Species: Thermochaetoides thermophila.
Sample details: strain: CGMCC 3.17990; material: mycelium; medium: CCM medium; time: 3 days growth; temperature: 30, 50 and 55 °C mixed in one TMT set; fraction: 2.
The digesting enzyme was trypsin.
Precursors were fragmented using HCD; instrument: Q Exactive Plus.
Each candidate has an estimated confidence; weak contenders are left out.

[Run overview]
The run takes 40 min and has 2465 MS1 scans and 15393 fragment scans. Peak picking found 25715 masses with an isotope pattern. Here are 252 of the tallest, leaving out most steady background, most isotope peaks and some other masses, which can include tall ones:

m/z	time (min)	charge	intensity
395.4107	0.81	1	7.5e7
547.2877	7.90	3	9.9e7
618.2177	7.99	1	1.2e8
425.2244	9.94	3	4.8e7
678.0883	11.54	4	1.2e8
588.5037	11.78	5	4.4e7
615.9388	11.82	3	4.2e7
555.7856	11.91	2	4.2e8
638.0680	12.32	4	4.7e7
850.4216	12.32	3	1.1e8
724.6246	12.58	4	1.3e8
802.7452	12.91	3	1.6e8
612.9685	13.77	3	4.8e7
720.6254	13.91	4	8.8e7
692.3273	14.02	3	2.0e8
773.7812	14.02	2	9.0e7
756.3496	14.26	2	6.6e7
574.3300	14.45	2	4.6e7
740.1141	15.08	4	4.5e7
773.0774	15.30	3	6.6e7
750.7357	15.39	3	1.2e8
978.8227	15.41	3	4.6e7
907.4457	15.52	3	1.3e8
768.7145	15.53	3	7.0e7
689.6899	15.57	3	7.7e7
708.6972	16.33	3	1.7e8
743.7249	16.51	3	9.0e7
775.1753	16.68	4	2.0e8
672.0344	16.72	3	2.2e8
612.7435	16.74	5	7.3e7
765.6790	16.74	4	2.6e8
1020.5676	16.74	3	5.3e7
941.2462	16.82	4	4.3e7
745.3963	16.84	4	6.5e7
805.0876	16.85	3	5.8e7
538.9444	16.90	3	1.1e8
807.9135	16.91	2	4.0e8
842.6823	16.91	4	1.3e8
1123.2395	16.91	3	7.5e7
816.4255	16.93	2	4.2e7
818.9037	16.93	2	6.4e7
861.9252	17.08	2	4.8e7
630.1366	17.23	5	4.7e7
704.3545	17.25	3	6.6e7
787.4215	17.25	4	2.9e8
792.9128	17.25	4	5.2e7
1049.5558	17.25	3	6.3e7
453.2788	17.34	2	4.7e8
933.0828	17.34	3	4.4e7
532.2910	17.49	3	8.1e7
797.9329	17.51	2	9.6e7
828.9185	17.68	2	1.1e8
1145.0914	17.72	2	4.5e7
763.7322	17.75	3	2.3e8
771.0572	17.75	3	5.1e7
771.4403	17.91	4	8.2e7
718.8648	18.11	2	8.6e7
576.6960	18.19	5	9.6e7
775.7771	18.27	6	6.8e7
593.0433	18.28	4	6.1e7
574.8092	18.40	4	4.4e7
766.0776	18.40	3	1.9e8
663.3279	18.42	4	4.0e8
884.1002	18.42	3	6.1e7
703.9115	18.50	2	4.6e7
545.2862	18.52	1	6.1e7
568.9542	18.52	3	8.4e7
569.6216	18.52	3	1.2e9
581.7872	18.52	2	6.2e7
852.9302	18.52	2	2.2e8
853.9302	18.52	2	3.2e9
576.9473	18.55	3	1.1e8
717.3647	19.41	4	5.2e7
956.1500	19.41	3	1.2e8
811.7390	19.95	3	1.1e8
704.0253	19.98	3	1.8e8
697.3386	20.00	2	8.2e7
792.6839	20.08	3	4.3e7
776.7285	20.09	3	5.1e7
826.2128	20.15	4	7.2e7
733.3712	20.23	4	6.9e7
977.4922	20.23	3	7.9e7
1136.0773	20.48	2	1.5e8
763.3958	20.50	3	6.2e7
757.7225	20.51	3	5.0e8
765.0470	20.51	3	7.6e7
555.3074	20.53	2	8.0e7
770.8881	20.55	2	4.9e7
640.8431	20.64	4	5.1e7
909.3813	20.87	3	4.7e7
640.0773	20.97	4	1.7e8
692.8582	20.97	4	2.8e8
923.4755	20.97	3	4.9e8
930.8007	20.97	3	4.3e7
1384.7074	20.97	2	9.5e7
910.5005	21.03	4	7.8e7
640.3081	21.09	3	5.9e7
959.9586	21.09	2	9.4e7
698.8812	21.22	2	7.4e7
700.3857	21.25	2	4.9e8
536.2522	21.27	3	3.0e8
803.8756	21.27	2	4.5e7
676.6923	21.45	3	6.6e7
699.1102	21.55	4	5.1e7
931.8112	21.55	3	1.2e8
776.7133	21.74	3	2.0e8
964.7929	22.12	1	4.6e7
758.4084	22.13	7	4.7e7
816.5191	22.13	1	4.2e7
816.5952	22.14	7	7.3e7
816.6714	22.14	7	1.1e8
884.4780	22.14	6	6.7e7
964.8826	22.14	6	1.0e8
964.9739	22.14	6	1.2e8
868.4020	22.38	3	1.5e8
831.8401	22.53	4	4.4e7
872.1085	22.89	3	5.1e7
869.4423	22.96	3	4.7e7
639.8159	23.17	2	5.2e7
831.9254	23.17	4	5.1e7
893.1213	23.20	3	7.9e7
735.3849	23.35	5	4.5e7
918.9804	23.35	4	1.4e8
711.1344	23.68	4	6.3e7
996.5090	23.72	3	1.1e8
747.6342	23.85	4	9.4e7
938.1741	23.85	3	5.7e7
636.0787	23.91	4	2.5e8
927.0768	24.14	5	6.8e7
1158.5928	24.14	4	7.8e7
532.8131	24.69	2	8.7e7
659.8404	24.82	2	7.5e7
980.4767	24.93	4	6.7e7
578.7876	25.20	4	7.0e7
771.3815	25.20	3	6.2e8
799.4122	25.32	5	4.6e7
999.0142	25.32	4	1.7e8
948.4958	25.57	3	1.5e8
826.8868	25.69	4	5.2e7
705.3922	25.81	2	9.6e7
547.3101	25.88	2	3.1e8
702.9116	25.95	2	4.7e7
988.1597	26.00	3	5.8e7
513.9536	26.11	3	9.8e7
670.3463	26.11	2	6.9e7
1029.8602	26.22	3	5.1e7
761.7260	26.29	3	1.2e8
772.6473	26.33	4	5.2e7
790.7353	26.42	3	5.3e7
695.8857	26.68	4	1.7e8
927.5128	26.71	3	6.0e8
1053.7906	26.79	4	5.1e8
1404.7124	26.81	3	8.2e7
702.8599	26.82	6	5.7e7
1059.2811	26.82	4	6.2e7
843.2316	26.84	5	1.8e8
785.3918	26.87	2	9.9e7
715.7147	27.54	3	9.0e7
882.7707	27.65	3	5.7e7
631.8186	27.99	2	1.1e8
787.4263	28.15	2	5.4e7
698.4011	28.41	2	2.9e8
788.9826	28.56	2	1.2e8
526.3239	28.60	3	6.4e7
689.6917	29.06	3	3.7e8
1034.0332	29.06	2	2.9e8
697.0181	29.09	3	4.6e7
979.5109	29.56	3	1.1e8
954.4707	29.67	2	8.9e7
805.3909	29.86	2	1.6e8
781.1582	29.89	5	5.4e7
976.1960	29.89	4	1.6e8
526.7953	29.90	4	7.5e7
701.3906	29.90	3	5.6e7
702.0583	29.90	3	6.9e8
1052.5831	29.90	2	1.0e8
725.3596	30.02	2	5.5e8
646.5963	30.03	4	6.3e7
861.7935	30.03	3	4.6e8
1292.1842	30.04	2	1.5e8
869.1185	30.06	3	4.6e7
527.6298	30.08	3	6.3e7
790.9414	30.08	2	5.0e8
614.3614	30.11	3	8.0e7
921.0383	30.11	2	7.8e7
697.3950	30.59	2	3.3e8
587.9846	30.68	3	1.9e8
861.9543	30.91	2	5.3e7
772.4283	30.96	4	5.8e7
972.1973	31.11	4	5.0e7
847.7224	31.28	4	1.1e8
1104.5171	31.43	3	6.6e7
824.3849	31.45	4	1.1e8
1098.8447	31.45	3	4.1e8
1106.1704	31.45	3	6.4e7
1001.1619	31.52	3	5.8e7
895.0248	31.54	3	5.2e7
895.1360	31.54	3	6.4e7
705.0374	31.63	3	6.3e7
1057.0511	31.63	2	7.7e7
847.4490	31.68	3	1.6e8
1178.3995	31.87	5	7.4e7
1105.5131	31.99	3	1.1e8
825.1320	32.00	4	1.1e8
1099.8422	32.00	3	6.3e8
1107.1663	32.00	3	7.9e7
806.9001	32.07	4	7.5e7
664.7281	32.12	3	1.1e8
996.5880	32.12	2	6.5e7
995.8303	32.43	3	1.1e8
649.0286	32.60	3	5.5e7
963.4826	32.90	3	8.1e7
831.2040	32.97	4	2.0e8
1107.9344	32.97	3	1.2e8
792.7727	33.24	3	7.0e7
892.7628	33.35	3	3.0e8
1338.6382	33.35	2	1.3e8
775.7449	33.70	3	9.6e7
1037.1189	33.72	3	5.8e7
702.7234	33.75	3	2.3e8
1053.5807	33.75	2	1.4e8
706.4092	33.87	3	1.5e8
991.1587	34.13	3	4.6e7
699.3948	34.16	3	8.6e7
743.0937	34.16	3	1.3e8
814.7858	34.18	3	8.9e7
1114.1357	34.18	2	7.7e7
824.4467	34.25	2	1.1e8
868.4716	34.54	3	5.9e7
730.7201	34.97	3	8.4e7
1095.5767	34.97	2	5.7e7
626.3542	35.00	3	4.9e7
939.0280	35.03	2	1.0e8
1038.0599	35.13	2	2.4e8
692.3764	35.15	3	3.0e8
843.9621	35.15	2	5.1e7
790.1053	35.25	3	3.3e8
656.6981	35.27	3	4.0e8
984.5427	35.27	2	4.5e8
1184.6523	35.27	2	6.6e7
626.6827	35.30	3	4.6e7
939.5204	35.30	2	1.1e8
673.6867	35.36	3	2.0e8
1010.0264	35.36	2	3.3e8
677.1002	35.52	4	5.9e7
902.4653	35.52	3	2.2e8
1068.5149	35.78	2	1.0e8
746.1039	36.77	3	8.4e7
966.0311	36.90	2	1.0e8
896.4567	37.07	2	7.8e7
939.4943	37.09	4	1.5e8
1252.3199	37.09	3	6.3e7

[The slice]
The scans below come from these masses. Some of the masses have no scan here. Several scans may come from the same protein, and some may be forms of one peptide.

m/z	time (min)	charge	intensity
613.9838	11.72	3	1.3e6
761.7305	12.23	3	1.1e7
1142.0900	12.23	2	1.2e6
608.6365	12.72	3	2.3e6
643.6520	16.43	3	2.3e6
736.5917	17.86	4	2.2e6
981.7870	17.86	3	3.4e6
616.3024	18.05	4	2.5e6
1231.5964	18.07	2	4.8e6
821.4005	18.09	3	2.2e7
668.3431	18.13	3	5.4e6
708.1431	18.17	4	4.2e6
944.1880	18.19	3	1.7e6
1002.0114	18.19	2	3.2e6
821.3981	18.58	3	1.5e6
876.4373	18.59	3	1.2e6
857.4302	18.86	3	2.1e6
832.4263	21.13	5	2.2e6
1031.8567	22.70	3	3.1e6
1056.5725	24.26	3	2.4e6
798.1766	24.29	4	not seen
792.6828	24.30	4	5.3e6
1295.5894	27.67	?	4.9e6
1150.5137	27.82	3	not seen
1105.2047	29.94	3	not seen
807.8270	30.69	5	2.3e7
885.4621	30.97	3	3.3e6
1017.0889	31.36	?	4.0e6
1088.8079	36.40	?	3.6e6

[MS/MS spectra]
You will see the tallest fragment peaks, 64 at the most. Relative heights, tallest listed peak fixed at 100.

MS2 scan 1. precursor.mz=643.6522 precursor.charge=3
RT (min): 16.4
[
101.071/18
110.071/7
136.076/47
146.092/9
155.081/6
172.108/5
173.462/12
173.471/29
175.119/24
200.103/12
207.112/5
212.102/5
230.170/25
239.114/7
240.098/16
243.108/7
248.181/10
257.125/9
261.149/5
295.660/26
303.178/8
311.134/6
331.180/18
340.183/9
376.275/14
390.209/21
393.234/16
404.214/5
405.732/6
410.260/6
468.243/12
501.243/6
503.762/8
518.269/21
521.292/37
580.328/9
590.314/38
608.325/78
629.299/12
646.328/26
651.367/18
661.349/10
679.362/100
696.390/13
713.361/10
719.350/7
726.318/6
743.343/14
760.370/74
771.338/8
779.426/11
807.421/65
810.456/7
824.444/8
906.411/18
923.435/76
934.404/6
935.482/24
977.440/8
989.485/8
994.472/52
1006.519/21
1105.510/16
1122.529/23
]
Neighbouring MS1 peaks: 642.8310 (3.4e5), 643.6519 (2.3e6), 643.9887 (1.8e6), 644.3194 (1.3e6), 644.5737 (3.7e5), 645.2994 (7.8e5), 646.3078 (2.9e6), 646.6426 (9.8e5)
Fragment annotation:
m/z 679.36: b4
m/z 608.33: b3
m/z 923.44: y7
m/z 760.37: y6
m/z 807.42: b5
m/z 994.47: y8
m/z 136.08: imm. Y
m/z 590.31: b3-18
m/z 521.29: b2
m/z 646.33: y5
m/z 230.17: whole tag
m/z 935.48: b6
m/z 175.12: y1
m/z 1122.53: y9
m/z 390.21: y3
m/z 1006.52: b7
m/z 518.27: y4
m/z 906.41: y7-17
m/z 101.07: imm. Q
m/z 651.37: a4
m/z 1105.51: y9-17
m/z 393.23: b1
m/z 743.34: y6-17
m/z 629.30: y5-17
m/z 200.10: int(AQ)
m/z 779.43: a5
m/z 661.35: b4-18
m/z 580.33: a3
m/z 257.13: int(QQ)
m/z 977.44: y8-17
m/z 303.18: y2
m/z 989.49: b7-17
m/z 243.11: int(NQ)
m/z 501.24: y4-17
m/z 172.11: int(AQ-28)
Proposed peptides: {"(tmt)-YQSAQQAYNQQSQR": 0.99}
Source protein: LysM domain-containing protein (CTHT_0025200, G0S5W8, Chaetomium thermophilum)

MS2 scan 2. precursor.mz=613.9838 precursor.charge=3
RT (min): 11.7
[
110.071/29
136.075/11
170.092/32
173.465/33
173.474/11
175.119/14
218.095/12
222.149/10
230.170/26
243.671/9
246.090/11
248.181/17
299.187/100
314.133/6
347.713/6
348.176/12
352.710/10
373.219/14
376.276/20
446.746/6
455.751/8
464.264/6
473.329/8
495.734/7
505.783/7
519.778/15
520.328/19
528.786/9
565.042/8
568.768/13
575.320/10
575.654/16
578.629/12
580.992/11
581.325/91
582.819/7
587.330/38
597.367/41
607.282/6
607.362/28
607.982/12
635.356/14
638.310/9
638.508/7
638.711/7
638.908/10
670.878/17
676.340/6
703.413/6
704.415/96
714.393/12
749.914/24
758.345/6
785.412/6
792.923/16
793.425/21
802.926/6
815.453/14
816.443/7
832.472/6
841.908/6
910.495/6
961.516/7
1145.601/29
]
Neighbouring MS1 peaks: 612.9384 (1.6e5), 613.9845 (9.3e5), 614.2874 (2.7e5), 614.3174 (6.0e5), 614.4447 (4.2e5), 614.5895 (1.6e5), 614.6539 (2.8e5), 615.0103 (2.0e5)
Fragment annotation:
m/z 299.19: b4-98^2
m/z 704.42: y5
m/z 581.33: prec-98^3
m/z 597.37: b4-98
m/z 1145.60: y9
m/z 607.36: y4
m/z 230.17: whole tag
m/z 376.28: y1
m/z 520.33: y3
m/z 519.78: b8-98^2
m/z 815.45: y6-17
m/z 568.77: b8^2
m/z 607.98: prec-18^3
m/z 348.18: b4^2
m/z 222.15: b2^2
m/z 352.71: y5^2
m/z 455.75: b7-98^2
m/z 961.52: y7
m/z 495.73: b7-18^2
m/z 910.50: b7-98
m/z 347.71: b5-98^2
m/z 314.13: int(PSE)
m/z 832.47: y6
Proposed peptides: {"(tmt)-GRAT(ph)PSEQPSGSK(tmt)": 0.98}
Source protein: FCP1 homology domain-containing protein (CTHT_0056880, G0SCE0, Chaetomium thermophilum)

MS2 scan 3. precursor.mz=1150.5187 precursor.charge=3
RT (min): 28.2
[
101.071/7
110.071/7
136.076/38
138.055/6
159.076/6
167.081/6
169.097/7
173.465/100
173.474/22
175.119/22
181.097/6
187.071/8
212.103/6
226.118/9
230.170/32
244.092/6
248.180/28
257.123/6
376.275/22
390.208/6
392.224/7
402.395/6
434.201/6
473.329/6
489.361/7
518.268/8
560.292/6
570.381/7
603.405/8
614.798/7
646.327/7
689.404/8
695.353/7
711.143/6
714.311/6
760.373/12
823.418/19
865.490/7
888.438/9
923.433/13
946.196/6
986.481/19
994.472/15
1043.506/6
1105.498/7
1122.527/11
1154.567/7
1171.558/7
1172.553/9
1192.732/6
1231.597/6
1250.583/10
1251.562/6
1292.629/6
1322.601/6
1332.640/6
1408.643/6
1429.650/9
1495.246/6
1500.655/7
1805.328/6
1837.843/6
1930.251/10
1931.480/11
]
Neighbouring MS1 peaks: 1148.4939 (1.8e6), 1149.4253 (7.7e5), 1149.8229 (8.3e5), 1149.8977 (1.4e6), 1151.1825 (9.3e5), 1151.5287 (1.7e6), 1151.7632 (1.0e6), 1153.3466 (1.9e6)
Fragment annotation:
m/z 136.08: imm. Y
m/z 230.17: whole tag
m/z 175.12: y1
m/z 986.48: b6
m/z 823.42: b5
m/z 994.47: y8
m/z 923.43: y7
m/z 760.37: y6
m/z 1122.53: y9
m/z 1250.58: y10
m/z 1172.55: b8 13C
m/z 518.27: y4
m/z 695.35: b4
m/z 1105.50: y9-17
m/z 646.33: y5
m/z 1171.56: b8
m/z 101.07: imm. Q
m/z 1408.64: y12
m/z 390.21: y3
m/z 1043.51: b7
Proposed peptides: {"(tmt)-TSYNQYGQGEAASYYQ(deam)SAQQAYNQQSQR": 0.25, "(tmt)-TSYNQYGQGEAASYYQSAQQAYNQQSQR at M+1": 0.25, "(tmt)-TSYNQYGQGEAASYYQSAQ(deam)QAYNQQSQR": 0.20, "(tmt)-TSYNQYGQ(deam)GEAASYYQSAQQAYNQQSQR": 0.15, "another sequence or form": 0.15}
Source protein: LysM domain-containing protein (CTHT_0025200, G0S5W8, Chaetomium thermophilum)

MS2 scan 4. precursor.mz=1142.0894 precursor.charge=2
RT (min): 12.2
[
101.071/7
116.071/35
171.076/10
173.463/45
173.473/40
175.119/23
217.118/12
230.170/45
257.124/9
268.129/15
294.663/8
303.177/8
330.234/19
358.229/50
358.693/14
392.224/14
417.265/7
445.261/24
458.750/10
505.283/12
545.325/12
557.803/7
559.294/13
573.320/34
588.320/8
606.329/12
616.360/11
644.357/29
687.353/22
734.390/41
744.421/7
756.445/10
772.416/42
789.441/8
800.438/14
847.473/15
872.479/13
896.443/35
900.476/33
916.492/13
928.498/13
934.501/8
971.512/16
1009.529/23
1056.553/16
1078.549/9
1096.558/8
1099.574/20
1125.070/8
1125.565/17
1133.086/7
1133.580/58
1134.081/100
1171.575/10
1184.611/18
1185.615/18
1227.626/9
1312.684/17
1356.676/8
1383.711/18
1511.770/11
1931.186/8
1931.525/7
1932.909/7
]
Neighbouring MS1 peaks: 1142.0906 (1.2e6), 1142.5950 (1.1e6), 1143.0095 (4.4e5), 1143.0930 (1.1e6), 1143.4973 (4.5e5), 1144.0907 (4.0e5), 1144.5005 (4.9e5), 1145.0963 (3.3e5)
Fragment annotation:
m/z 1134.08: prec-17^2 13C
m/z 1133.58: prec-17^2
m/z 358.23: b1
m/z 230.17: whole tag
m/z 772.42: b5
m/z 573.32: b3
m/z 900.48: b6
m/z 644.36: b4
m/z 445.26: b2
m/z 175.12: y1
m/z 687.35: y5
m/z 1099.57: b8
m/z 330.23: a1
m/z 1185.62: y9 13C
m/z 1383.71: y11
m/z 1184.61: y9
m/z 1312.68: y10
m/z 971.51: b7
m/z 1056.55: y8
m/z 800.44: y6
m/z 928.50: y7
m/z 872.48: a6
m/z 559.29: y4
m/z 545.33: a3
m/z 616.36: a4
m/z 1511.77: y12
m/z 257.12: int(QQ)
m/z 1227.63: b9
m/z 303.18: y2
m/z 417.27: a2
m/z 101.07: imm. Q
m/z 744.42: a5
m/z 1133.09: prec-18^2
Proposed peptides: {"(tmt)-QSQAQQAQQQQLQQQQR": 0.99}
Source protein: Transcription factor BYE1 (CTHT_0064100, G0SEK8, Chaetomium thermophilum)

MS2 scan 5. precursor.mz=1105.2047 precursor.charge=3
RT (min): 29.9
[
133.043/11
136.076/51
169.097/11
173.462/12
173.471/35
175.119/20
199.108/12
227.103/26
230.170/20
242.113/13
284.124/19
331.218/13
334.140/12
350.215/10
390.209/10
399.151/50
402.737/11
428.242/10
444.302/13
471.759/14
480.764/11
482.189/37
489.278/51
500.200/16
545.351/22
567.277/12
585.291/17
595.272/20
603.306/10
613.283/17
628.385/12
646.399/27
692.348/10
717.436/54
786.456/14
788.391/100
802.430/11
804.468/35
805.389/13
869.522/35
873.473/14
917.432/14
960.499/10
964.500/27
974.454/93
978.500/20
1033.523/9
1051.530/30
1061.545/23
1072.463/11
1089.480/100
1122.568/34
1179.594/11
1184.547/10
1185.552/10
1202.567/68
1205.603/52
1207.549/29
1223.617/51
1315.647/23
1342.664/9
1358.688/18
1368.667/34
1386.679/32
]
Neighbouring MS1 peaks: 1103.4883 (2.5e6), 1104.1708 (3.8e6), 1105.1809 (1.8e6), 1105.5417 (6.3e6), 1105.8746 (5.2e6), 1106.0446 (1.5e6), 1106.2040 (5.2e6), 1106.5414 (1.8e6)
Fragment annotation:
m/z 1089.48: y11
m/z 788.39: y8
m/z 974.45: y10
m/z 1202.57: y12
m/z 717.44: b5
m/z 1205.60: b10-18
m/z 1223.62: b10
m/z 136.08: imm. Y
m/z 489.28: y5
m/z 399.15: int(PEGD)
m/z 804.47: b6
m/z 1122.57: b9
m/z 1368.67: b11-18
m/z 1386.68: b11
m/z 1051.53: b8
m/z 964.50: b7
m/z 646.40: b4
m/z 227.10: int(PE)
m/z 1315.65: y13
m/z 545.35: b3
m/z 230.17: whole tag
m/z 175.12: y1
m/z 284.12: int(PEG)
m/z 1358.69: a11
m/z 613.28: int(PEGDTL)
m/z 500.20: int(PEGDT)
m/z 917.43: y9
m/z 786.46: b6-18
m/z 331.22: b1
m/z 444.30: b2
m/z 628.39: b4-18
m/z 199.11: int(PE-28)
m/z 133.04: imm. C(cam)
m/z 1072.46: y11-17
m/z 1185.55: y12-18 13C
m/z 1184.55: y12-18
m/z 390.21: y4
m/z 1033.52: b8-18
Proposed peptides: {"(tmt)-TLTTASC(cam)SATYPEGDTLILN(deam)GEPSDVSGAR": 0.99}
Source protein: Diphosphomevalonate decarboxylase (CTHT_0020910, G0S3G3, Chaetomium thermophilum)

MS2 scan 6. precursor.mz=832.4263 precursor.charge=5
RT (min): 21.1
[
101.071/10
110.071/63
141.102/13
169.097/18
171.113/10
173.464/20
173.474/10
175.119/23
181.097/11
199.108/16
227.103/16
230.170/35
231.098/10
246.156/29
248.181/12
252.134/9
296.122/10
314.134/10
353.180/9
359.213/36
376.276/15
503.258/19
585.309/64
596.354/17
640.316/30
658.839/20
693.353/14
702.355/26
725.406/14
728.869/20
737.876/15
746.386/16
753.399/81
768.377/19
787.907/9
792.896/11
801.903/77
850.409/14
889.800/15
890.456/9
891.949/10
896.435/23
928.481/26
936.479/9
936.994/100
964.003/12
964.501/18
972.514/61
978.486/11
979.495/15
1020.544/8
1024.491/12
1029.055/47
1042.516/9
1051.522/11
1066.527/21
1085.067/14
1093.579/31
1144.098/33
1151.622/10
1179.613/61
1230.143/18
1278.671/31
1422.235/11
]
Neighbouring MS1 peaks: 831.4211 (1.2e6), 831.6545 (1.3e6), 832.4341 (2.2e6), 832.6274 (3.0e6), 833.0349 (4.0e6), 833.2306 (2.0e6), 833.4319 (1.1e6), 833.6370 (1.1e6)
Fragment annotation:
m/z 936.99: y16^2
m/z 753.40: b5
m/z 801.90: b13^2
m/z 585.31: b3
m/z 110.07: imm. H
m/z 972.51: y17^2
m/z 1179.61: b9
m/z 1029.06: y18^2
m/z 359.21: b1
m/z 230.17: whole tag
m/z 1144.10: y20^2
m/z 1093.58: y19^2
m/z 1278.67: y23^2
m/z 640.32: y5
m/z 246.16: y2
m/z 702.36: b11^2
m/z 928.48: y16-17^2
m/z 896.44: y7
m/z 175.12: y1
m/z 1066.53: b8
m/z 728.87: b12-18^2
m/z 658.84: b10^2
m/z 768.38: y6
m/z 503.26: y4
m/z 169.10: int(PA)
m/z 964.50: y17-17^2 13C
m/z 1230.14: y22^2
m/z 199.11: int(PT)
m/z 227.10: int(PE)
m/z 737.88: b12^2
m/z 979.50: b7
m/z 725.41: a5
m/z 693.35: b11-18^2
m/z 1085.07: y19-17^2
m/z 141.10: int(PA-28)
m/z 964.00: y17-17^2
m/z 1024.49: y8
m/z 792.90: b13-18^2
m/z 1051.52: b18^2
m/z 978.49: b17-17^2
m/z 181.10: int(PT-18)
m/z 101.07: imm. Q
m/z 891.95: b15-18^2
m/z 171.11: int(GL)
m/z 1151.62: a9
m/z 231.10: int(TE)
m/z 296.12: int(PES-18)
m/z 314.13: int(PES)
m/z 252.13: y4^2
m/z 1042.52: b18-18^2
m/z 936.48: b16^2
m/z 1020.54: y18-17^2
Proposed peptides: {"(tmt)-EPEPAPESLHSAQPTATELAPSRPLQGLQQQHQEAR": 0.99}
Source protein: RING-type E3 ubiquitin transferase (CTHT_0000320, G0RXT5, Chaetomium thermophilum)

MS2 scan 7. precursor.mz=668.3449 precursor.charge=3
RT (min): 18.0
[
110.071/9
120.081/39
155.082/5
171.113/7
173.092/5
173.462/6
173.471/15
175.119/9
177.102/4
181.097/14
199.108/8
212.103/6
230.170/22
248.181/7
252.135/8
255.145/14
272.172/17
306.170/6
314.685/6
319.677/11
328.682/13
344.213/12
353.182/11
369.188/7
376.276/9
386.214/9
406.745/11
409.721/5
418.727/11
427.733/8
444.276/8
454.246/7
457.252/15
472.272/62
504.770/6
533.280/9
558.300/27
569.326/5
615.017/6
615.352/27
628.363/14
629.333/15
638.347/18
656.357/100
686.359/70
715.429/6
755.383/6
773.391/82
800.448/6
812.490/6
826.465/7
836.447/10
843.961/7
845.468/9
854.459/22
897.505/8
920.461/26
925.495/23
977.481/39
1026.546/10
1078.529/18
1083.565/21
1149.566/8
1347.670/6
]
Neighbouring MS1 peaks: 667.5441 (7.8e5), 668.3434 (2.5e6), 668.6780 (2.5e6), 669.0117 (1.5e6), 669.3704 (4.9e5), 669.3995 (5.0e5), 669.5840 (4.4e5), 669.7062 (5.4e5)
Fragment annotation:
m/z 656.36: b4
m/z 773.39: y8
m/z 686.36: y7
m/z 472.27: b2
m/z 120.08: imm. F
m/z 977.48: y10
m/z 558.30: y5
m/z 920.46: y9
m/z 925.50: b7
m/z 854.46: b6
m/z 230.17: whole tag
m/z 1083.57: b9
m/z 638.35: b4-18
m/z 1078.53: y11
m/z 272.17: y2
m/z 629.33: y6
m/z 457.25: y4
m/z 255.15: y2-17
m/z 628.36: a4
m/z 181.10: int(PT-18)
m/z 344.21: b1
m/z 836.45: b6-18
m/z 1026.55: b8
m/z 175.12: y1
m/z 386.21: y3
m/z 444.28: a2
m/z 1149.57: y12
m/z 897.51: a7
m/z 199.11: int(PT)
m/z 171.11: int(PT-28)
m/z 369.19: y3-17
m/z 826.47: a6
m/z 755.38: y8-18
m/z 1347.67: y14
m/z 306.17: y6-18^2
m/z 212.10: int(NP)
m/z 173.09: int(TA)
m/z 569.33: b3
m/z 155.08: int(TA-18)
Proposed peptides: {"(tmt)-NQPSPTATGFSGATANPR": 0.99}
Source protein: FCP1 homology domain-containing protein (CTHT_0056880, G0SCE0, Chaetomium thermophilum)

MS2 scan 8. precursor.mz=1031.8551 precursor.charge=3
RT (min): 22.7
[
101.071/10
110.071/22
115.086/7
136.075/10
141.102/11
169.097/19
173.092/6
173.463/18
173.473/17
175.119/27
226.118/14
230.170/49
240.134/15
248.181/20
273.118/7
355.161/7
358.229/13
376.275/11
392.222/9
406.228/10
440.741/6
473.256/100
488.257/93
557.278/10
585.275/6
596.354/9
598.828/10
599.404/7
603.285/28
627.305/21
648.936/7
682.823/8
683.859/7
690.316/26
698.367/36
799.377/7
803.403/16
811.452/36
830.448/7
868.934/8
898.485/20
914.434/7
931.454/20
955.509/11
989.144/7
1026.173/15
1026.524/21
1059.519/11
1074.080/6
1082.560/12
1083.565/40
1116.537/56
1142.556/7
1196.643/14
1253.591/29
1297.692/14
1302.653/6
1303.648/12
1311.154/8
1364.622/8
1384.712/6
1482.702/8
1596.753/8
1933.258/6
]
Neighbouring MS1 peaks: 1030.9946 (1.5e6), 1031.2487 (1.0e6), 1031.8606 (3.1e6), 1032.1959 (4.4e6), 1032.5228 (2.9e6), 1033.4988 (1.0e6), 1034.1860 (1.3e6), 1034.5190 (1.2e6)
Fragment annotation:
m/z 473.26: b2
m/z 488.26: y5
m/z 1116.54: y11
m/z 230.17: whole tag
m/z 1083.57: b8
m/z 811.45: b5
m/z 698.37: b4
m/z 1253.59: y12
m/z 603.29: y6
m/z 175.12: y1
m/z 690.32: y7
m/z 110.07: imm. H
m/z 627.31: y12^2
m/z 931.45: y9
m/z 898.49: b6
m/z 803.40: y8
m/z 1026.17: prec-17^3
m/z 1297.69: b10
m/z 226.12: int(PQ)
m/z 1196.64: b9
m/z 358.23: b1
m/z 1303.65: b22^2
m/z 1059.52: y10
m/z 955.51: b7
m/z 101.07: imm. Q
m/z 1596.75: y15
m/z 1364.62: y13-17
m/z 682.82: y13-17^2
m/z 1482.70: y14
m/z 1311.15: y25^2
m/z 273.12: int(SGQ)
m/z 914.43: y9-17
m/z 1302.65: y25-17^2
m/z 1384.71: b11
Proposed peptides: {"(tmt)-QDPQLSGQLTSLNTQHGQQLSN(deam)GNAAR": 0.99}
Source protein: Putative Ap-1-like transcription factor (CTHT_0041340, G0SA83, Chaetomium thermophilum)

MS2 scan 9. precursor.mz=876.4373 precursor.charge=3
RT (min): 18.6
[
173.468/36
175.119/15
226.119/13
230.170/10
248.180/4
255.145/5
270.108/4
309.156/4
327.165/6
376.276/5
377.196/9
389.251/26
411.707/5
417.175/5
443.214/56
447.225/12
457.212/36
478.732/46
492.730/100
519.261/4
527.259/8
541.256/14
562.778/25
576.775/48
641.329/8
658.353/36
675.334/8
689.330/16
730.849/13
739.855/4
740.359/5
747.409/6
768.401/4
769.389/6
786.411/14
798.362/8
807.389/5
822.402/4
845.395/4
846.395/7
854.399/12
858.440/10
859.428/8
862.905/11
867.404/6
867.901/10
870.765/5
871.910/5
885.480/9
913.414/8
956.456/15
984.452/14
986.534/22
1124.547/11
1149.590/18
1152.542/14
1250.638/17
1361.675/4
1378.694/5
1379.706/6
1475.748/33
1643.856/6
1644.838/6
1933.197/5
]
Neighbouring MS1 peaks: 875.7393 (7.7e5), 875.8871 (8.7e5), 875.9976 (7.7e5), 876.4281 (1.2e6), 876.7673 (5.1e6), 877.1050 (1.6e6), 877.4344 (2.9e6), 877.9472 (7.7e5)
Fragment annotation:
m/z 492.73: b8^2
m/z 576.78: b10^2
m/z 457.21: b7^2
m/z 658.35: y6
m/z 1475.75: y13
m/z 389.25: y3
m/z 986.53: y9
m/z 1149.59: y10
m/z 1250.64: y11
m/z 689.33: b12^2
m/z 956.46: a8
m/z 175.12: y1
m/z 1152.54: b10
m/z 984.45: b8
m/z 786.41: y7
m/z 541.26: b9^2
m/z 730.85: b13-18^2
m/z 226.12: int(PQ)
m/z 862.91: b15-18^2
m/z 1124.55: a10
m/z 230.17: whole tag
m/z 885.48: y8
m/z 377.20: b6^2
m/z 641.33: y6-17
m/z 913.41: b7
m/z 327.17: int(PQT)
m/z 769.39: y7-17
m/z 1379.71: y12 13C
m/z 740.36: b13^2 13C
m/z 871.91: b15^2
m/z 870.77: prec-17^3
m/z 1378.69: y12
m/z 739.86: b13^2
m/z 768.40: y7-18
m/z 1361.68: y12-17
m/z 309.16: int(PQT-18)
m/z 270.11: int(PGD)
Proposed peptides: {"(tmt)-SAGGGH(cam)C(cam)APAPQTYTVQPGDTLR": 0.70, "another sequence or form": 0.30}
Source protein: LysM domain-containing protein (CTHT_0025200, G0S5W8, Chaetomium thermophilum), if the peptide is right

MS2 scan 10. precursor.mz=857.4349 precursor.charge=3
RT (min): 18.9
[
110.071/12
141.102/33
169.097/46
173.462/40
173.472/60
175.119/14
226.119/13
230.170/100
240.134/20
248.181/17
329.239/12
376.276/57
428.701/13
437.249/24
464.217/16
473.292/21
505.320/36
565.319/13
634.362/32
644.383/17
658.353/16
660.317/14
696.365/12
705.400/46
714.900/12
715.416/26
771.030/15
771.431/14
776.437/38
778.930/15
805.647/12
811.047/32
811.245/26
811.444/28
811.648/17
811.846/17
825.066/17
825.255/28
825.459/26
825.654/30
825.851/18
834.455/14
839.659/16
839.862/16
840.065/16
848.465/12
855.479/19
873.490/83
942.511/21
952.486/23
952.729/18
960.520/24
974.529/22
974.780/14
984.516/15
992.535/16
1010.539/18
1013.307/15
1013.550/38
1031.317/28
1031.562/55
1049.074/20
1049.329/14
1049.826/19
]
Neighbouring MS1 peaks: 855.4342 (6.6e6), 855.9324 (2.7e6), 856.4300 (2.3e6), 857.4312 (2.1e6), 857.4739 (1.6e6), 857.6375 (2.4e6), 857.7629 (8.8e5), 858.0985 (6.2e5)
Fragment annotation:
m/z 230.17: whole tag
m/z 658.35: y6
m/z 464.22: b8^2
m/z 175.12: y1
m/z 428.70: b7^2
m/z 110.07: imm. H
m/z 696.37: b6
Proposed peptides: {"(tmt)-SAGGGHC(cam)APAPQTYTVQPGDTLR": 0.60, "another sequence or form": 0.40}
Source protein: LysM domain-containing protein (CTHT_0025200, G0S5W8, Chaetomium thermophilum), if the peptide is right

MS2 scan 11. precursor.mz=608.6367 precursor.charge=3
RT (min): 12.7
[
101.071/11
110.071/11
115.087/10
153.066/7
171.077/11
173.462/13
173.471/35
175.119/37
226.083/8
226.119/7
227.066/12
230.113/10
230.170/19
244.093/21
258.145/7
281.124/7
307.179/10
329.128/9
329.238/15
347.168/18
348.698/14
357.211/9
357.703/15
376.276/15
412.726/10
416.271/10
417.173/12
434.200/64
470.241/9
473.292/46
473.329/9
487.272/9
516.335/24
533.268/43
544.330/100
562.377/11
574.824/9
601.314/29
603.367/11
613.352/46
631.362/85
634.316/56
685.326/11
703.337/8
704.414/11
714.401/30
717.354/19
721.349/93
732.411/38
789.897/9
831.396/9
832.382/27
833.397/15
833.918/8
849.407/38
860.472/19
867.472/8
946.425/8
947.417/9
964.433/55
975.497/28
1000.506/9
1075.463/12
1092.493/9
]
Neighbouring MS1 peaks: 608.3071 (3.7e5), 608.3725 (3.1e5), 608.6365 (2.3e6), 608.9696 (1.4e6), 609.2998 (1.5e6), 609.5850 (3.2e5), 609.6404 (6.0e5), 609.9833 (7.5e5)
Fragment annotation:
m/z 544.33: b4
m/z 721.35: y7
m/z 631.36: b5
m/z 434.20: y4
m/z 634.32: y6
m/z 964.43: y9
m/z 613.35: b5-18
m/z 473.29: b3
m/z 533.27: y5
m/z 732.41: b6
m/z 849.41: y8
m/z 175.12: y1
m/z 714.40: b6-18
m/z 975.50: b8
m/z 832.38: y8-17
m/z 516.34: a4
m/z 244.09: int(QD)
m/z 860.47: b7
m/z 230.17: whole tag
m/z 347.17: y3
m/z 329.24: b1
m/z 417.17: y4-17
m/z 1075.46: y10-17
m/z 101.07: imm. Q
m/z 603.37: a5
m/z 704.41: a6
m/z 230.11: int(TQ)
m/z 416.27: b2
m/z 831.40: y8-18
m/z 1092.49: y10
m/z 946.43: y9-18
m/z 703.34: y7-18
Proposed peptides: {"(tmt)-VSGASTQDQSTVSGDR": 0.99}
Source protein: FCP1 homology domain-containing protein (CTHT_0056880, G0SCE0, Chaetomium thermophilum)

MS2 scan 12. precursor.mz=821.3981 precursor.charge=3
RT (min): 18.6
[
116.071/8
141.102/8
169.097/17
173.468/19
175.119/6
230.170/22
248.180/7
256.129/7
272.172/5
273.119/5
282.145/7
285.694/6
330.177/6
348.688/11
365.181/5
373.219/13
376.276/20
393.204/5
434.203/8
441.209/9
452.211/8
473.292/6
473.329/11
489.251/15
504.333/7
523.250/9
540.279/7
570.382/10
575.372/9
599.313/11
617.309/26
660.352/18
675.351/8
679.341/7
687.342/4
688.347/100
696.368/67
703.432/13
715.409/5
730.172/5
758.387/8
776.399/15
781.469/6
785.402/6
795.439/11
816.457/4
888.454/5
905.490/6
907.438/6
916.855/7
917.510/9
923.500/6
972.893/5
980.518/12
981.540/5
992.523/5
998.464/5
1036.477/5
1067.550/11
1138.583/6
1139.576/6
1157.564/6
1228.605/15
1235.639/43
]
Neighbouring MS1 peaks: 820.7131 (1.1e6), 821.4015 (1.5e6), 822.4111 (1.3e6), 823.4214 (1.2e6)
Fragment annotation:
m/z 230.17: whole tag
m/z 373.22: y3
m/z 917.51: y9
m/z 175.12: y1
m/z 998.46: b8
m/z 715.41: y7
m/z 816.46: y8
Proposed peptides: {"(tmt)-TYSSSAGDGGSSSTATTSAALPTR": 0.90}
Source protein: Type 2C protein phosphatase-like protein (CTHT_0005940, G0RY99, Chaetomium thermophilum)

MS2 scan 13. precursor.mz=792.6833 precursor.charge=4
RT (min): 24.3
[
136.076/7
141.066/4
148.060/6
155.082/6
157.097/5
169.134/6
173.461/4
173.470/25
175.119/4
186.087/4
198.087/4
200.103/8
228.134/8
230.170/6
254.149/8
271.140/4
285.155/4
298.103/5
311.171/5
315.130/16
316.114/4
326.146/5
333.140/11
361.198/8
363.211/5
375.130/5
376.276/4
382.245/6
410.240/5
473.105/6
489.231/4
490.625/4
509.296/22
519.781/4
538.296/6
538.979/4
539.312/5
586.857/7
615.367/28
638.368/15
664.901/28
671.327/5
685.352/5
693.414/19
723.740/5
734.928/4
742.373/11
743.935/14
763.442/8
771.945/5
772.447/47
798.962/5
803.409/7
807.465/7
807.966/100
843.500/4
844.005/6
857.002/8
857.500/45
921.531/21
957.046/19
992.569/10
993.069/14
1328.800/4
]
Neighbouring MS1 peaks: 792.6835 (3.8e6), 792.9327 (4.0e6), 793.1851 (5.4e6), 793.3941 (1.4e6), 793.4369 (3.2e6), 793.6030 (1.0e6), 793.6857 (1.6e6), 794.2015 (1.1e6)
Fragment annotation:
m/z 807.97: b13^2
m/z 772.45: b12^2
m/z 857.50: b14^2
m/z 664.90: b9^2
m/z 615.37: b8^2
m/z 921.53: b15^2
m/z 957.05: b16^2
m/z 693.41: b10^2
m/z 315.13: y3-18
m/z 993.07: b17^2 13C
m/z 743.94: b11^2
m/z 333.14: y3
m/z 742.37: y8
m/z 992.57: b17^2
m/z 763.44: b12-18^2
m/z 254.15: int(VGP)
m/z 200.10: int(QA)
m/z 228.13: int(VQ)
m/z 586.86: b7^2
m/z 155.08: int(GP)
m/z 148.06: y1
m/z 538.30: int(PVGVQG)
m/z 230.17: whole tag
m/z 685.35: y7
m/z 798.96: b13-18^2
m/z 311.17: int(GPVG)
m/z 157.10: int(GV)
m/z 1328.80: b9
m/z 316.11: y3-17
m/z 285.16: int(GVQ)
m/z 271.14: int(QAA)
m/z 489.23: y5
m/z 186.09: int(QG)
m/z 734.93: b11-18^2
Proposed peptides: {"(tmt)-QK(tmt)EVTGAGVGTGAVQAAQGGTVGPVGVQGE": 0.99}
Source protein: GTP-binding protein (CTHT_0024310, G0S5C4, Chaetomium thermophilum)

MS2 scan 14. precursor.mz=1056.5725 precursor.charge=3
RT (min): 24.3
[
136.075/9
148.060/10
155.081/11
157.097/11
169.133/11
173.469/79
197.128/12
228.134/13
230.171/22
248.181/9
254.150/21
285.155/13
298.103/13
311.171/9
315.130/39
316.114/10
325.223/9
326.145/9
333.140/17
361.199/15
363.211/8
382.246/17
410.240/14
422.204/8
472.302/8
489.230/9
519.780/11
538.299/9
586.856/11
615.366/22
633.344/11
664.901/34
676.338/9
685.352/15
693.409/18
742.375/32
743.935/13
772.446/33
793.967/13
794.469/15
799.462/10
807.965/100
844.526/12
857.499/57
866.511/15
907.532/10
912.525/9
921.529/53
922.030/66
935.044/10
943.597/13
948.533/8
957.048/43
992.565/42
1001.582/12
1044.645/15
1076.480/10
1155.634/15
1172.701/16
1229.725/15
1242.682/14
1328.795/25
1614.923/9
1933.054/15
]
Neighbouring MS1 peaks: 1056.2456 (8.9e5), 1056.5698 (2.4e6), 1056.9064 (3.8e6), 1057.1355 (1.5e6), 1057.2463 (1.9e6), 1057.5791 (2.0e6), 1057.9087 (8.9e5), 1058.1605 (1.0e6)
The same neutral mass as scan 13, in a different charge state and at about the same time. Recurring here: scan 13's b15^2, b16^2, b17^2, y1, y3, y5, y7 and y8.
Fragment annotation:
m/z 807.97: b13^2
m/z 922.03: b15^2 13C
m/z 857.50: b14^2
m/z 921.53: b15^2
m/z 957.05: b16^2
m/z 992.57: b17^2
m/z 315.13: y3-18
m/z 664.90: b9^2
m/z 772.45: b12^2
m/z 742.38: y8
m/z 1328.80: b9
m/z 615.37: b8^2
m/z 230.17: whole tag
m/z 254.15: int(VGP)
m/z 693.41: b10^2
m/z 333.14: y3
m/z 1172.70: b7
m/z 1155.63: b21-17^2
m/z 1229.73: b8
m/z 685.35: y7
m/z 1044.65: b5
m/z 943.60: b4
m/z 228.13: int(VQ)
m/z 285.16: int(GVQ)
m/z 743.94: b11^2
m/z 197.13: int(PV)
m/z 844.53: b3
m/z 155.08: int(GP)
m/z 157.10: int(GV)
m/z 169.13: int(PV-28)
m/z 586.86: b7^2
m/z 316.11: y3-17
m/z 148.06: y1
m/z 1614.92: b13
m/z 912.53: b15-18^2
m/z 489.23: y5
m/z 538.30: int(PVGVQG)
m/z 311.17: int(GPVG)
m/z 472.30: b4^2
m/z 948.53: b16-17^2
Proposed peptides: {"(tmt)-QK(tmt)EVTGAGVGTGAVQAAQGGTVGPVGVQGE": 0.99}
Source protein: GTP-binding protein (CTHT_0024310, G0S5C4, Chaetomium thermophilum)

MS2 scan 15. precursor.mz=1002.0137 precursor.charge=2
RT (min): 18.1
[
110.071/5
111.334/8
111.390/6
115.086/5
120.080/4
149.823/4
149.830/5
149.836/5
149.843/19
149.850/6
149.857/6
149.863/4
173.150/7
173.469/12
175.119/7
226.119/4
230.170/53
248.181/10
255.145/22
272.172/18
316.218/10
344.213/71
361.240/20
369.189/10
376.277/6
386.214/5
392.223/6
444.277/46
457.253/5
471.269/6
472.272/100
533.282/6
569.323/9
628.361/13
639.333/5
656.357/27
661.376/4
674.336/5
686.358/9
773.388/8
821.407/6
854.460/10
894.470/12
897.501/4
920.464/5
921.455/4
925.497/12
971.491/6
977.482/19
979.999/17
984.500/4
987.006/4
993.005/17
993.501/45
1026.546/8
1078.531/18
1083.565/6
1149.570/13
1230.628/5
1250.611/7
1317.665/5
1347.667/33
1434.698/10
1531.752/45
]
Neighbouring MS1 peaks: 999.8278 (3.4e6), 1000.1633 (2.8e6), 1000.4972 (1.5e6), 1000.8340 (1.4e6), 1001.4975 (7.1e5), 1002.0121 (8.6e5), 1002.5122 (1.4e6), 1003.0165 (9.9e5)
The same neutral mass as scan 7, at another charge and at about the same time. The peaks in common include that scan's y4, y7, y8, y9, y10, y11, y12 and y14.
Fragment annotation:
m/z 472.27: b2
m/z 344.21: b1
m/z 230.17: whole tag
m/z 444.28: a2
m/z 993.50: prec-17^2
m/z 1531.75: y16
m/z 1347.67: y14
m/z 656.36: b4
m/z 255.15: y2-17
m/z 977.48: y10
m/z 1078.53: y11
m/z 272.17: y2
m/z 993.01: prec-18^2
m/z 1149.57: y12
m/z 628.36: a4
m/z 925.50: b7
m/z 316.22: a1
m/z 369.19: y3-17
m/z 1434.70: y15
m/z 854.46: b6
m/z 569.32: b3
m/z 686.36: y7
m/z 1026.55: b8
m/z 773.39: y8
m/z 1250.61: y13
m/z 175.12: y1
m/z 821.41: y17-18^2
m/z 1083.57: b9
m/z 1317.67: b11
m/z 639.33: b4-17
m/z 920.46: y9
m/z 386.21: y3
m/z 674.34: y14^2
m/z 457.25: y4
m/z 1230.63: b10
m/z 226.12: int(QP)
m/z 120.08: imm. F
m/z 897.50: a7
Proposed peptides: {"(tmt)-NQPSPTATGFSGATANPR": 0.99}
Source protein: FCP1 homology domain-containing protein (CTHT_0056880, G0SCE0, Chaetomium thermophilum)

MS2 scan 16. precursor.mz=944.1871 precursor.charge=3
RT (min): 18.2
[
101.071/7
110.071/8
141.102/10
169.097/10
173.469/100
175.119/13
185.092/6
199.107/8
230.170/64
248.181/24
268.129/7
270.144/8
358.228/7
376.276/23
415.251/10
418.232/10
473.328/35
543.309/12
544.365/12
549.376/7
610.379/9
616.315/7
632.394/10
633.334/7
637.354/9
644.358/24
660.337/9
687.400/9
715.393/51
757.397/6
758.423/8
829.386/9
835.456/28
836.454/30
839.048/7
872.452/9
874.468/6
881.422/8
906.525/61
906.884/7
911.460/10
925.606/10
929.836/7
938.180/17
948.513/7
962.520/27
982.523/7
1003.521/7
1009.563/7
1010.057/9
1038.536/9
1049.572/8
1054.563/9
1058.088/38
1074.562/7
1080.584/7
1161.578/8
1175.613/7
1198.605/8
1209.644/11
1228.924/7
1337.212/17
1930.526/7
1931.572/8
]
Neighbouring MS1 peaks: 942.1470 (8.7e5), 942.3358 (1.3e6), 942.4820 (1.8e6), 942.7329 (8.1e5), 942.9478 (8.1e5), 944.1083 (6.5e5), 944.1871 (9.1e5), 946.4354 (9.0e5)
Fragment annotation:
m/z 230.17: whole tag
m/z 906.53: y6
m/z 715.39: b5
m/z 1058.09: y15^2
m/z 962.52: b14^2
m/z 644.36: b4
m/z 376.28: y1
m/z 938.18: prec-17^3
m/z 543.31: b3
m/z 415.25: b2
m/z 632.39: y7^2
m/z 610.38: y3
m/z 687.40: a5
m/z 1010.06: y14^2 13C
m/z 1038.54: b8
m/z 1049.57: y15-17^2
m/z 270.14: int(TAP)
m/z 101.07: imm. Q
m/z 1009.56: y14^2
Proposed peptides: {"(tmt)-GQQTAPPEQTNNAK(tmt)PAQSFK(tmt) at M+1": 0.99}
Source protein: RING-type E3 ubiquitin transferase (CTHT_0000320, G0RXT5, Chaetomium thermophilum)

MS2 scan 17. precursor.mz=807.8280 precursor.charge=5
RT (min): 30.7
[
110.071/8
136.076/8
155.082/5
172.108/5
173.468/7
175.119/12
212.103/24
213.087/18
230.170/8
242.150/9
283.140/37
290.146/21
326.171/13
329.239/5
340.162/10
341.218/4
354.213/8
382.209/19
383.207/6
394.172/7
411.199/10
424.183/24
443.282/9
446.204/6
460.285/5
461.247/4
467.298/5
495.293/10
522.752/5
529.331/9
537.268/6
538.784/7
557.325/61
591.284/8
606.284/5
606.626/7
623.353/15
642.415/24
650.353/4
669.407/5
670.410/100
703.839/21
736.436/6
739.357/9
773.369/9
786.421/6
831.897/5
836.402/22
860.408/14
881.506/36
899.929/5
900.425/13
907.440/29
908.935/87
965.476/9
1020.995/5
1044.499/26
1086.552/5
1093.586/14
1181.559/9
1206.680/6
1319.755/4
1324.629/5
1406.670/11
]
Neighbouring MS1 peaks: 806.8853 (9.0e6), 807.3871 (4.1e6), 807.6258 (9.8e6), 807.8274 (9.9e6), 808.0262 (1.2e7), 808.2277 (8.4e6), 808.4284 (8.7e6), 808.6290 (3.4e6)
Fragment annotation:
m/z 670.41: b4
m/z 908.94: y19^2
m/z 557.33: b3
m/z 283.14: int(PGQ)
m/z 881.51: b6
m/z 907.44: y10
m/z 1044.50: y11
m/z 642.42: a4
m/z 212.10: int(PN)
m/z 424.18: int(PNPD)
m/z 836.40: y9
m/z 703.84: y14^2
m/z 382.21: int(PGQV)
m/z 213.09: int(PD)
m/z 623.35: int(PGQVLQ)
m/z 1093.59: b8
m/z 860.41: y18^2
m/z 326.17: int(PDL)
m/z 900.43: y19-17^2
m/z 175.12: y1
m/z 1406.67: y14
m/z 495.29: int(PGQVL)
m/z 411.20: int(PGGQA)
m/z 340.16: int(PGGQ)
m/z 1181.56: y12
m/z 965.48: y20^2
m/z 443.28: b2
m/z 529.33: a3
m/z 739.36: y15^2
m/z 242.15: int(LQ)
m/z 230.17: whole tag
m/z 110.07: imm. H
m/z 591.28: y12^2
m/z 136.08: imm. Y
m/z 446.20: int(YPGQ)
m/z 537.27: int(PNPDL)
m/z 1206.68: b9
m/z 522.75: y11^2
m/z 831.90: y17^2
m/z 155.08: int(PG)
m/z 329.24: b1
m/z 1021.00: y21-17^2
m/z 899.93: y19-18^2
m/z 650.35: int(PNPDLI)
m/z 341.22: int(QVL)
m/z 1319.76: b10
m/z 461.25: y5
Proposed peptides: {"(tmt)-VNNIPNPDLIYPGQVLQIPGGQAPQHHAGGNFGASAR at M+1": 0.95}
Source protein: LysM domain-containing protein (CTHT_0025200, G0S5W8, Chaetomium thermophilum)

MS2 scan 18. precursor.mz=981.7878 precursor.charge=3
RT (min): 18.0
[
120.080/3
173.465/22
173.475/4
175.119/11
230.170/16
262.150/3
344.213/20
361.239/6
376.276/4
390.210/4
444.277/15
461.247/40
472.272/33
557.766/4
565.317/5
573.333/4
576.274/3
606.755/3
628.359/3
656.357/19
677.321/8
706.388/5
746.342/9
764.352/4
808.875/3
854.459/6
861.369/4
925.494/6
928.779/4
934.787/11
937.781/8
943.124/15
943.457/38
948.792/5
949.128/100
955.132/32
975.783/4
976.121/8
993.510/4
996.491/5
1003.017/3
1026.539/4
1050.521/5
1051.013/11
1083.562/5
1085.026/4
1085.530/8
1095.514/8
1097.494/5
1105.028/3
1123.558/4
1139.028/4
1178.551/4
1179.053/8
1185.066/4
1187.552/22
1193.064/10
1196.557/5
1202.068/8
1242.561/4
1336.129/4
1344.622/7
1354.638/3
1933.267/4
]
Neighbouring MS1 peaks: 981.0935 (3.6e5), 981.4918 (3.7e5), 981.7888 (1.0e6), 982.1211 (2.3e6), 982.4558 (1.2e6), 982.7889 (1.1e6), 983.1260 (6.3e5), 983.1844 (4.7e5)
Against scan 7, the neutral mass is about 940.33 Da heavier. Shared peaks include scan 7's b1, b2, b4, b6, b7, b8, b9 and y1.
Fragment annotation:
m/z 949.13: prec-98^3
m/z 461.25: y4
m/z 472.27: b2
m/z 1187.55: y24-98^2
m/z 344.21: b1
m/z 656.36: b4
m/z 230.17: whole tag
m/z 444.28: a2
m/z 175.12: y1
m/z 1193.06: b22-98^2
m/z 746.34: y7-98
m/z 1095.51: y22-98^2
m/z 976.12: prec-18^3 13C
m/z 1085.53: b20-98^2 13C
m/z 677.32: y6
m/z 925.49: b7
m/z 854.46: b6
m/z 1083.56: b9
m/z 1050.52: b19^2
m/z 557.77: y10-98^2
m/z 1085.03: b20-98^2
m/z 390.21: y3
m/z 1139.03: y23-98^2
m/z 975.78: prec-18^3
m/z 1026.54: b8
m/z 1336.13: b25-98^2
m/z 861.37: y8-98
m/z 120.08: imm. F
m/z 262.15: y2
m/z 606.76: y10^2
m/z 576.27: y5
m/z 628.36: a4
Proposed peptides: {"(tmt)-NQPSPTATGFSGATANPRDS(ph)TDAQSR": 0.98}
Source protein: FCP1 homology domain-containing protein (CTHT_0056880, G0SCE0, Chaetomium thermophilum)

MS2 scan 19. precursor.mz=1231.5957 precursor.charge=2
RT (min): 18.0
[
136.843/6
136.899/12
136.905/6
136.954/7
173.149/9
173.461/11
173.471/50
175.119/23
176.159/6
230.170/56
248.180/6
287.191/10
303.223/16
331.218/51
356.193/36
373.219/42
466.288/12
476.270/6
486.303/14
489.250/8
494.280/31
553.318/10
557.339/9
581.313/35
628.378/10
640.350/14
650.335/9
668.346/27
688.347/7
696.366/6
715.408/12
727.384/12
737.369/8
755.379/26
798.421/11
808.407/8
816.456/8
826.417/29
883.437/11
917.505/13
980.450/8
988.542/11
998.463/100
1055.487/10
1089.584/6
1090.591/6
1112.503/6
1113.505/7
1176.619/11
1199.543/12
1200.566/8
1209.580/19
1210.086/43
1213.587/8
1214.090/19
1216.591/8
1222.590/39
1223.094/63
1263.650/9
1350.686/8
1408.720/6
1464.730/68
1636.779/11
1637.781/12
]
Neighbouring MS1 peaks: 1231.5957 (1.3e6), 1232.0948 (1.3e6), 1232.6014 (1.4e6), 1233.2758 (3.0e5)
Same neutral mass as scan 12, at another charge. The peaks in common include that scan's b8, y1, y3, y7, y8 and y9.
Fragment annotation:
m/z 998.46: b8
m/z 1464.73: y16
m/z 1223.09: prec-17^2
m/z 230.17: whole tag
m/z 331.22: b1
m/z 373.22: y3
m/z 1222.59: prec-18^2
m/z 356.19: y3-17
m/z 581.31: b3
m/z 494.28: b2
m/z 826.42: b6
m/z 668.35: b4
m/z 755.38: b5
m/z 175.12: y1
m/z 303.22: a1
m/z 640.35: a4
m/z 486.30: y4
m/z 917.51: y9
m/z 1637.78: y18 13C
m/z 727.38: a5
m/z 1199.54: b11
m/z 466.29: a2
m/z 715.41: y7
m/z 988.54: y10
m/z 1636.78: y18
m/z 1176.62: y12
m/z 883.44: b7
m/z 798.42: a6
m/z 1055.49: b9
m/z 628.38: y6
m/z 553.32: a3
m/z 1263.65: y13
m/z 557.34: y5
m/z 650.34: b4-18
m/z 737.37: b5-18
m/z 808.41: b6-18
m/z 980.45: b8-18
m/z 1350.69: y14
m/z 816.46: y8
m/z 1113.51: b10 13C
m/z 1090.59: y11 13C
m/z 1089.58: y11
m/z 1112.50: b10
m/z 476.27: b2-18
Proposed peptides: {"(tmt)-TYSSSAGDGGSSSTATTSAALPTR": 0.99}
Source protein: Type 2C protein phosphatase-like protein (CTHT_0005940, G0RY99, Chaetomium thermophilum)

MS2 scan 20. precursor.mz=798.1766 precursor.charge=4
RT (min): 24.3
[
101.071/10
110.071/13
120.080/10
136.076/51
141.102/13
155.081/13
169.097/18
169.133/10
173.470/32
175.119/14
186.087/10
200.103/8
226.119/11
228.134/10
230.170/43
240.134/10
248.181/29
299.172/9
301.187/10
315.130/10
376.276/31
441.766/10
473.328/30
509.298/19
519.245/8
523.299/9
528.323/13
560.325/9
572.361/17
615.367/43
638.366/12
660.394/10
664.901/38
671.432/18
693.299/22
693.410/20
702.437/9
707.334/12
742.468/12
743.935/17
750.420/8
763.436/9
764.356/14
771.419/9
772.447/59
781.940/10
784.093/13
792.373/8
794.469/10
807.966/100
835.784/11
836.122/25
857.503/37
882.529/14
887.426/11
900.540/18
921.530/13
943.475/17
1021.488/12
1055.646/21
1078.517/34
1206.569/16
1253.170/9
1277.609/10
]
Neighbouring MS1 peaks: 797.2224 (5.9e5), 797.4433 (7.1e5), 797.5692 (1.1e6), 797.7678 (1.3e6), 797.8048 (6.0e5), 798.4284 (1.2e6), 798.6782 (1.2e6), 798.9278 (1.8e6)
Fragment annotation:
m/z 807.97: b13^2
m/z 772.45: b12^2
m/z 615.37: b8^2
m/z 230.17: whole tag
m/z 664.90: b9^2
m/z 857.50: b14^2
m/z 1078.52: y12
m/z 693.41: b10^2
m/z 743.94: b11^2
m/z 1206.57: y13
m/z 764.36: y8
m/z 921.53: b15^2
m/z 1021.49: y11
m/z 707.33: y7
m/z 1277.61: y14
m/z 186.09: int(GAG)
m/z 101.07: imm. Q
m/z 228.13: int(AGV)
m/z 299.17: int(AVQ)
m/z 763.44: b12-18^2
Proposed peptides: {"(tmt)-QK(tmt)EVTGAGVGTGAVQAAQGGTVGPVGVQGE, carrying a sodium ion in place of a proton (+21.982 Da) at an undetermined site": 0.40, "another sequence or form": 0.60}
Source protein: GTP-binding protein (CTHT_0024310, G0S5C4, Chaetomium thermophilum), if the peptide is right

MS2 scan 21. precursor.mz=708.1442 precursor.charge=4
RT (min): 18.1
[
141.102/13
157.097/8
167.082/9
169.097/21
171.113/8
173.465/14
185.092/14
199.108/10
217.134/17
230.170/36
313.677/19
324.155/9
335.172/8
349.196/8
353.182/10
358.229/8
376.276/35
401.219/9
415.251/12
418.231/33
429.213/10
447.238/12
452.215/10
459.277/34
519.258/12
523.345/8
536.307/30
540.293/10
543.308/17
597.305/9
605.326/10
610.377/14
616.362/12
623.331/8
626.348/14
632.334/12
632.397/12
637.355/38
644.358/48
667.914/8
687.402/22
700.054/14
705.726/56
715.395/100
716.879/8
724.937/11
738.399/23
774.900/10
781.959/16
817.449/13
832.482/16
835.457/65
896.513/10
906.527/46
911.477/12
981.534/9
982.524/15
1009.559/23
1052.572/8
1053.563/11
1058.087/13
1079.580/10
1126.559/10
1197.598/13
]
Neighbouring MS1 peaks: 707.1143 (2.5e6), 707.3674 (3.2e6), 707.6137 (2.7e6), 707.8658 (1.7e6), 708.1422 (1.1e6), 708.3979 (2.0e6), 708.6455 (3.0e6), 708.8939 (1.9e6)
Fragment annotation:
m/z 715.40: b5
m/z 705.73: y15^3
m/z 644.36: b4
m/z 906.53: y6
m/z 230.17: whole tag
m/z 376.28: y1
m/z 1009.56: y14^2
m/z 687.40: a5
m/z 543.31: b3
m/z 832.48: y11^2
m/z 781.96: y10^2
m/z 626.35: b4-18
m/z 610.38: y3
m/z 1058.09: y15^2
m/z 415.25: b2
m/z 632.40: y7^2
m/z 616.36: a4
m/z 724.94: y9^2
m/z 452.22: int(PPEQ)
m/z 896.51: y12^2
m/z 429.21: int(QQTA)
m/z 324.16: int(PPE)
m/z 667.91: y8^2
m/z 523.35: y2
Proposed peptides: {"(tmt)-GQQTAPPEQTNNAK(tmt)PAQSFK(tmt)": 0.99}
Source protein: RING-type E3 ubiquitin transferase (CTHT_0000320, G0RXT5, Chaetomium thermophilum)

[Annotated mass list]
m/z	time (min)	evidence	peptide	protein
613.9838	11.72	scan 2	(tmt)-GRAT(ph)PSEQPSGSK(tmt)	FCP1 homology domain-containing protein (G0SCE0)
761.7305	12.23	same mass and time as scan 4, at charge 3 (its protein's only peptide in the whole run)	(tmt)-QSQAQQAQQQQLQQQQR	Transcription factor BYE1 (G0SEK8) (rests on one peptide)
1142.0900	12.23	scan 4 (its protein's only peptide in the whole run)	(tmt)-QSQAQQAQQQQLQQQQR	Transcription factor BYE1 (G0SEK8) (rests on one peptide)
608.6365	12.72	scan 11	(tmt)-VSGASTQDQSTVSGDR	FCP1 homology domain-containing protein (G0SCE0)
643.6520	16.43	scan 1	(tmt)-YQSAQQAYNQQSQR	LysM domain-containing protein (G0S5W8)
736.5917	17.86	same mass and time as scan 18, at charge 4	(tmt)-NQPSPTATGFSGATANPRDS(ph)TDAQSR	FCP1 homology domain-containing protein (G0SCE0)
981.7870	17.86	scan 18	(tmt)-NQPSPTATGFSGATANPRDS(ph)TDAQSR	FCP1 homology domain-containing protein (G0SCE0)
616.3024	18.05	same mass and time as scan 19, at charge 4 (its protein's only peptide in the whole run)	(tmt)-TYSSSAGDGGSSSTATTSAALPTR	Type 2C protein phosphatase-like protein (G0RY99) (rests on one peptide)
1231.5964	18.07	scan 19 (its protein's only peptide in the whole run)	(tmt)-TYSSSAGDGGSSSTATTSAALPTR	Type 2C protein phosphatase-like protein (G0RY99) (rests on one peptide)
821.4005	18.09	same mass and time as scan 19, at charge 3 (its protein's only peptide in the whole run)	(tmt)-TYSSSAGDGGSSSTATTSAALPTR	Type 2C protein phosphatase-like protein (G0RY99) (rests on one peptide)
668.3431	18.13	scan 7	(tmt)-NQPSPTATGFSGATANPR	FCP1 homology domain-containing protein (G0SCE0)
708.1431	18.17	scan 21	(tmt)-GQQTAPPEQTNNAK(tmt)PAQSFK(tmt)	RING-type E3 ubiquitin transferase (G0RXT5)
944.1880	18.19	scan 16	(tmt)-GQQTAPPEQTNNAK(tmt)PAQSFK(tmt) at M+1	RING-type E3 ubiquitin transferase (G0RXT5)
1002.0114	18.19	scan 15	(tmt)-NQPSPTATGFSGATANPR	FCP1 homology domain-containing protein (G0SCE0)
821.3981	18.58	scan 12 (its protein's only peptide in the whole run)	(tmt)-TYSSSAGDGGSSSTATTSAALPTR	Type 2C protein phosphatase-like protein (G0RY99) (rests on one peptide)
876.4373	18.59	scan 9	(tmt)-SAGGGH(cam)C(cam)APAPQTYTVQPGDTLR (uncertain)	LysM domain-containing protein (G0S5W8), if the peptide is right
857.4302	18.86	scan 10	(tmt)-SAGGGHC(cam)APAPQTYTVQPGDTLR (uncertain)	LysM domain-containing protein (G0S5W8), if the peptide is right
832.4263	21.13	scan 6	(tmt)-EPEPAPESLHSAQPTATELAPSRPLQGLQQQHQEAR	RING-type E3 ubiquitin transferase (G0RXT5)
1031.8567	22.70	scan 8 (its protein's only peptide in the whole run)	(tmt)-QDPQLSGQLTSLNTQHGQQLSN(deam)GNAAR	Putative Ap-1-like transcription factor (G0SA83) (rests on one peptide)
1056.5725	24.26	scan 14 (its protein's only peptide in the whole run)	(tmt)-QK(tmt)EVTGAGVGTGAVQAAQGGTVGPVGVQGE	GTP-binding protein (G0S5C4) (rests on one peptide)
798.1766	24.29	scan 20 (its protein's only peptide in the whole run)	(tmt)-QK(tmt)EVTGAGVGTGAVQAAQGGTVGPVGVQGE + a sodium ion in place of a proton (+21.982 Da) (site open) (only a guess)	GTP-binding protein (G0S5C4), if the peptide is right (rests on one peptide)
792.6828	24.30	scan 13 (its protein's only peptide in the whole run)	(tmt)-QK(tmt)EVTGAGVGTGAVQAAQGGTVGPVGVQGE	GTP-binding protein (G0S5C4) (rests on one peptide)
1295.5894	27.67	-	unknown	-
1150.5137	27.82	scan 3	(tmt)-TSYNQYGQGEAASYYQ(deam)SAQQAYNQQSQR (modification uncertain)	LysM domain-containing protein (G0S5W8)
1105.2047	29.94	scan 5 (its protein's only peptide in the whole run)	(tmt)-TLTTASC(cam)SATYPEGDTLILN(deam)GEPSDVSGAR	Diphosphomevalonate decarboxylase (G0S3G3) (rests on one peptide)
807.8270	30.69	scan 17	(tmt)-VNNIPNPDLIYPGQVLQIPGGQAPQHHAGGNFGASAR at M+1	LysM domain-containing protein (G0S5W8)
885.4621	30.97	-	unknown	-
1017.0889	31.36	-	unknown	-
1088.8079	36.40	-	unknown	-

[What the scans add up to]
- Scans 1, 3 and 17: 3 peptides of LysM domain-containing protein (CTHT_0025200, G0S5W8, Chaetomium thermophilum). These scans cover residues 2-29 and 248-284 of its 327 residues. Scans 9 and 10 may belong here too.
- Scans 2, 7, 11, 15 and 18: 4 peptides of FCP1 homology domain-containing protein (CTHT_0056880, G0SCE0, Chaetomium thermophilum). These scans cover residues 45-70, 139-151 and 177-192 of its 496 residues.
- Scans 6, 16 and 21: 2 peptides of RING-type E3 ubiquitin transferase (CTHT_0000320, G0RXT5, Chaetomium thermophilum). These scans cover residues 57-76 and 380-415 of its 758 residues.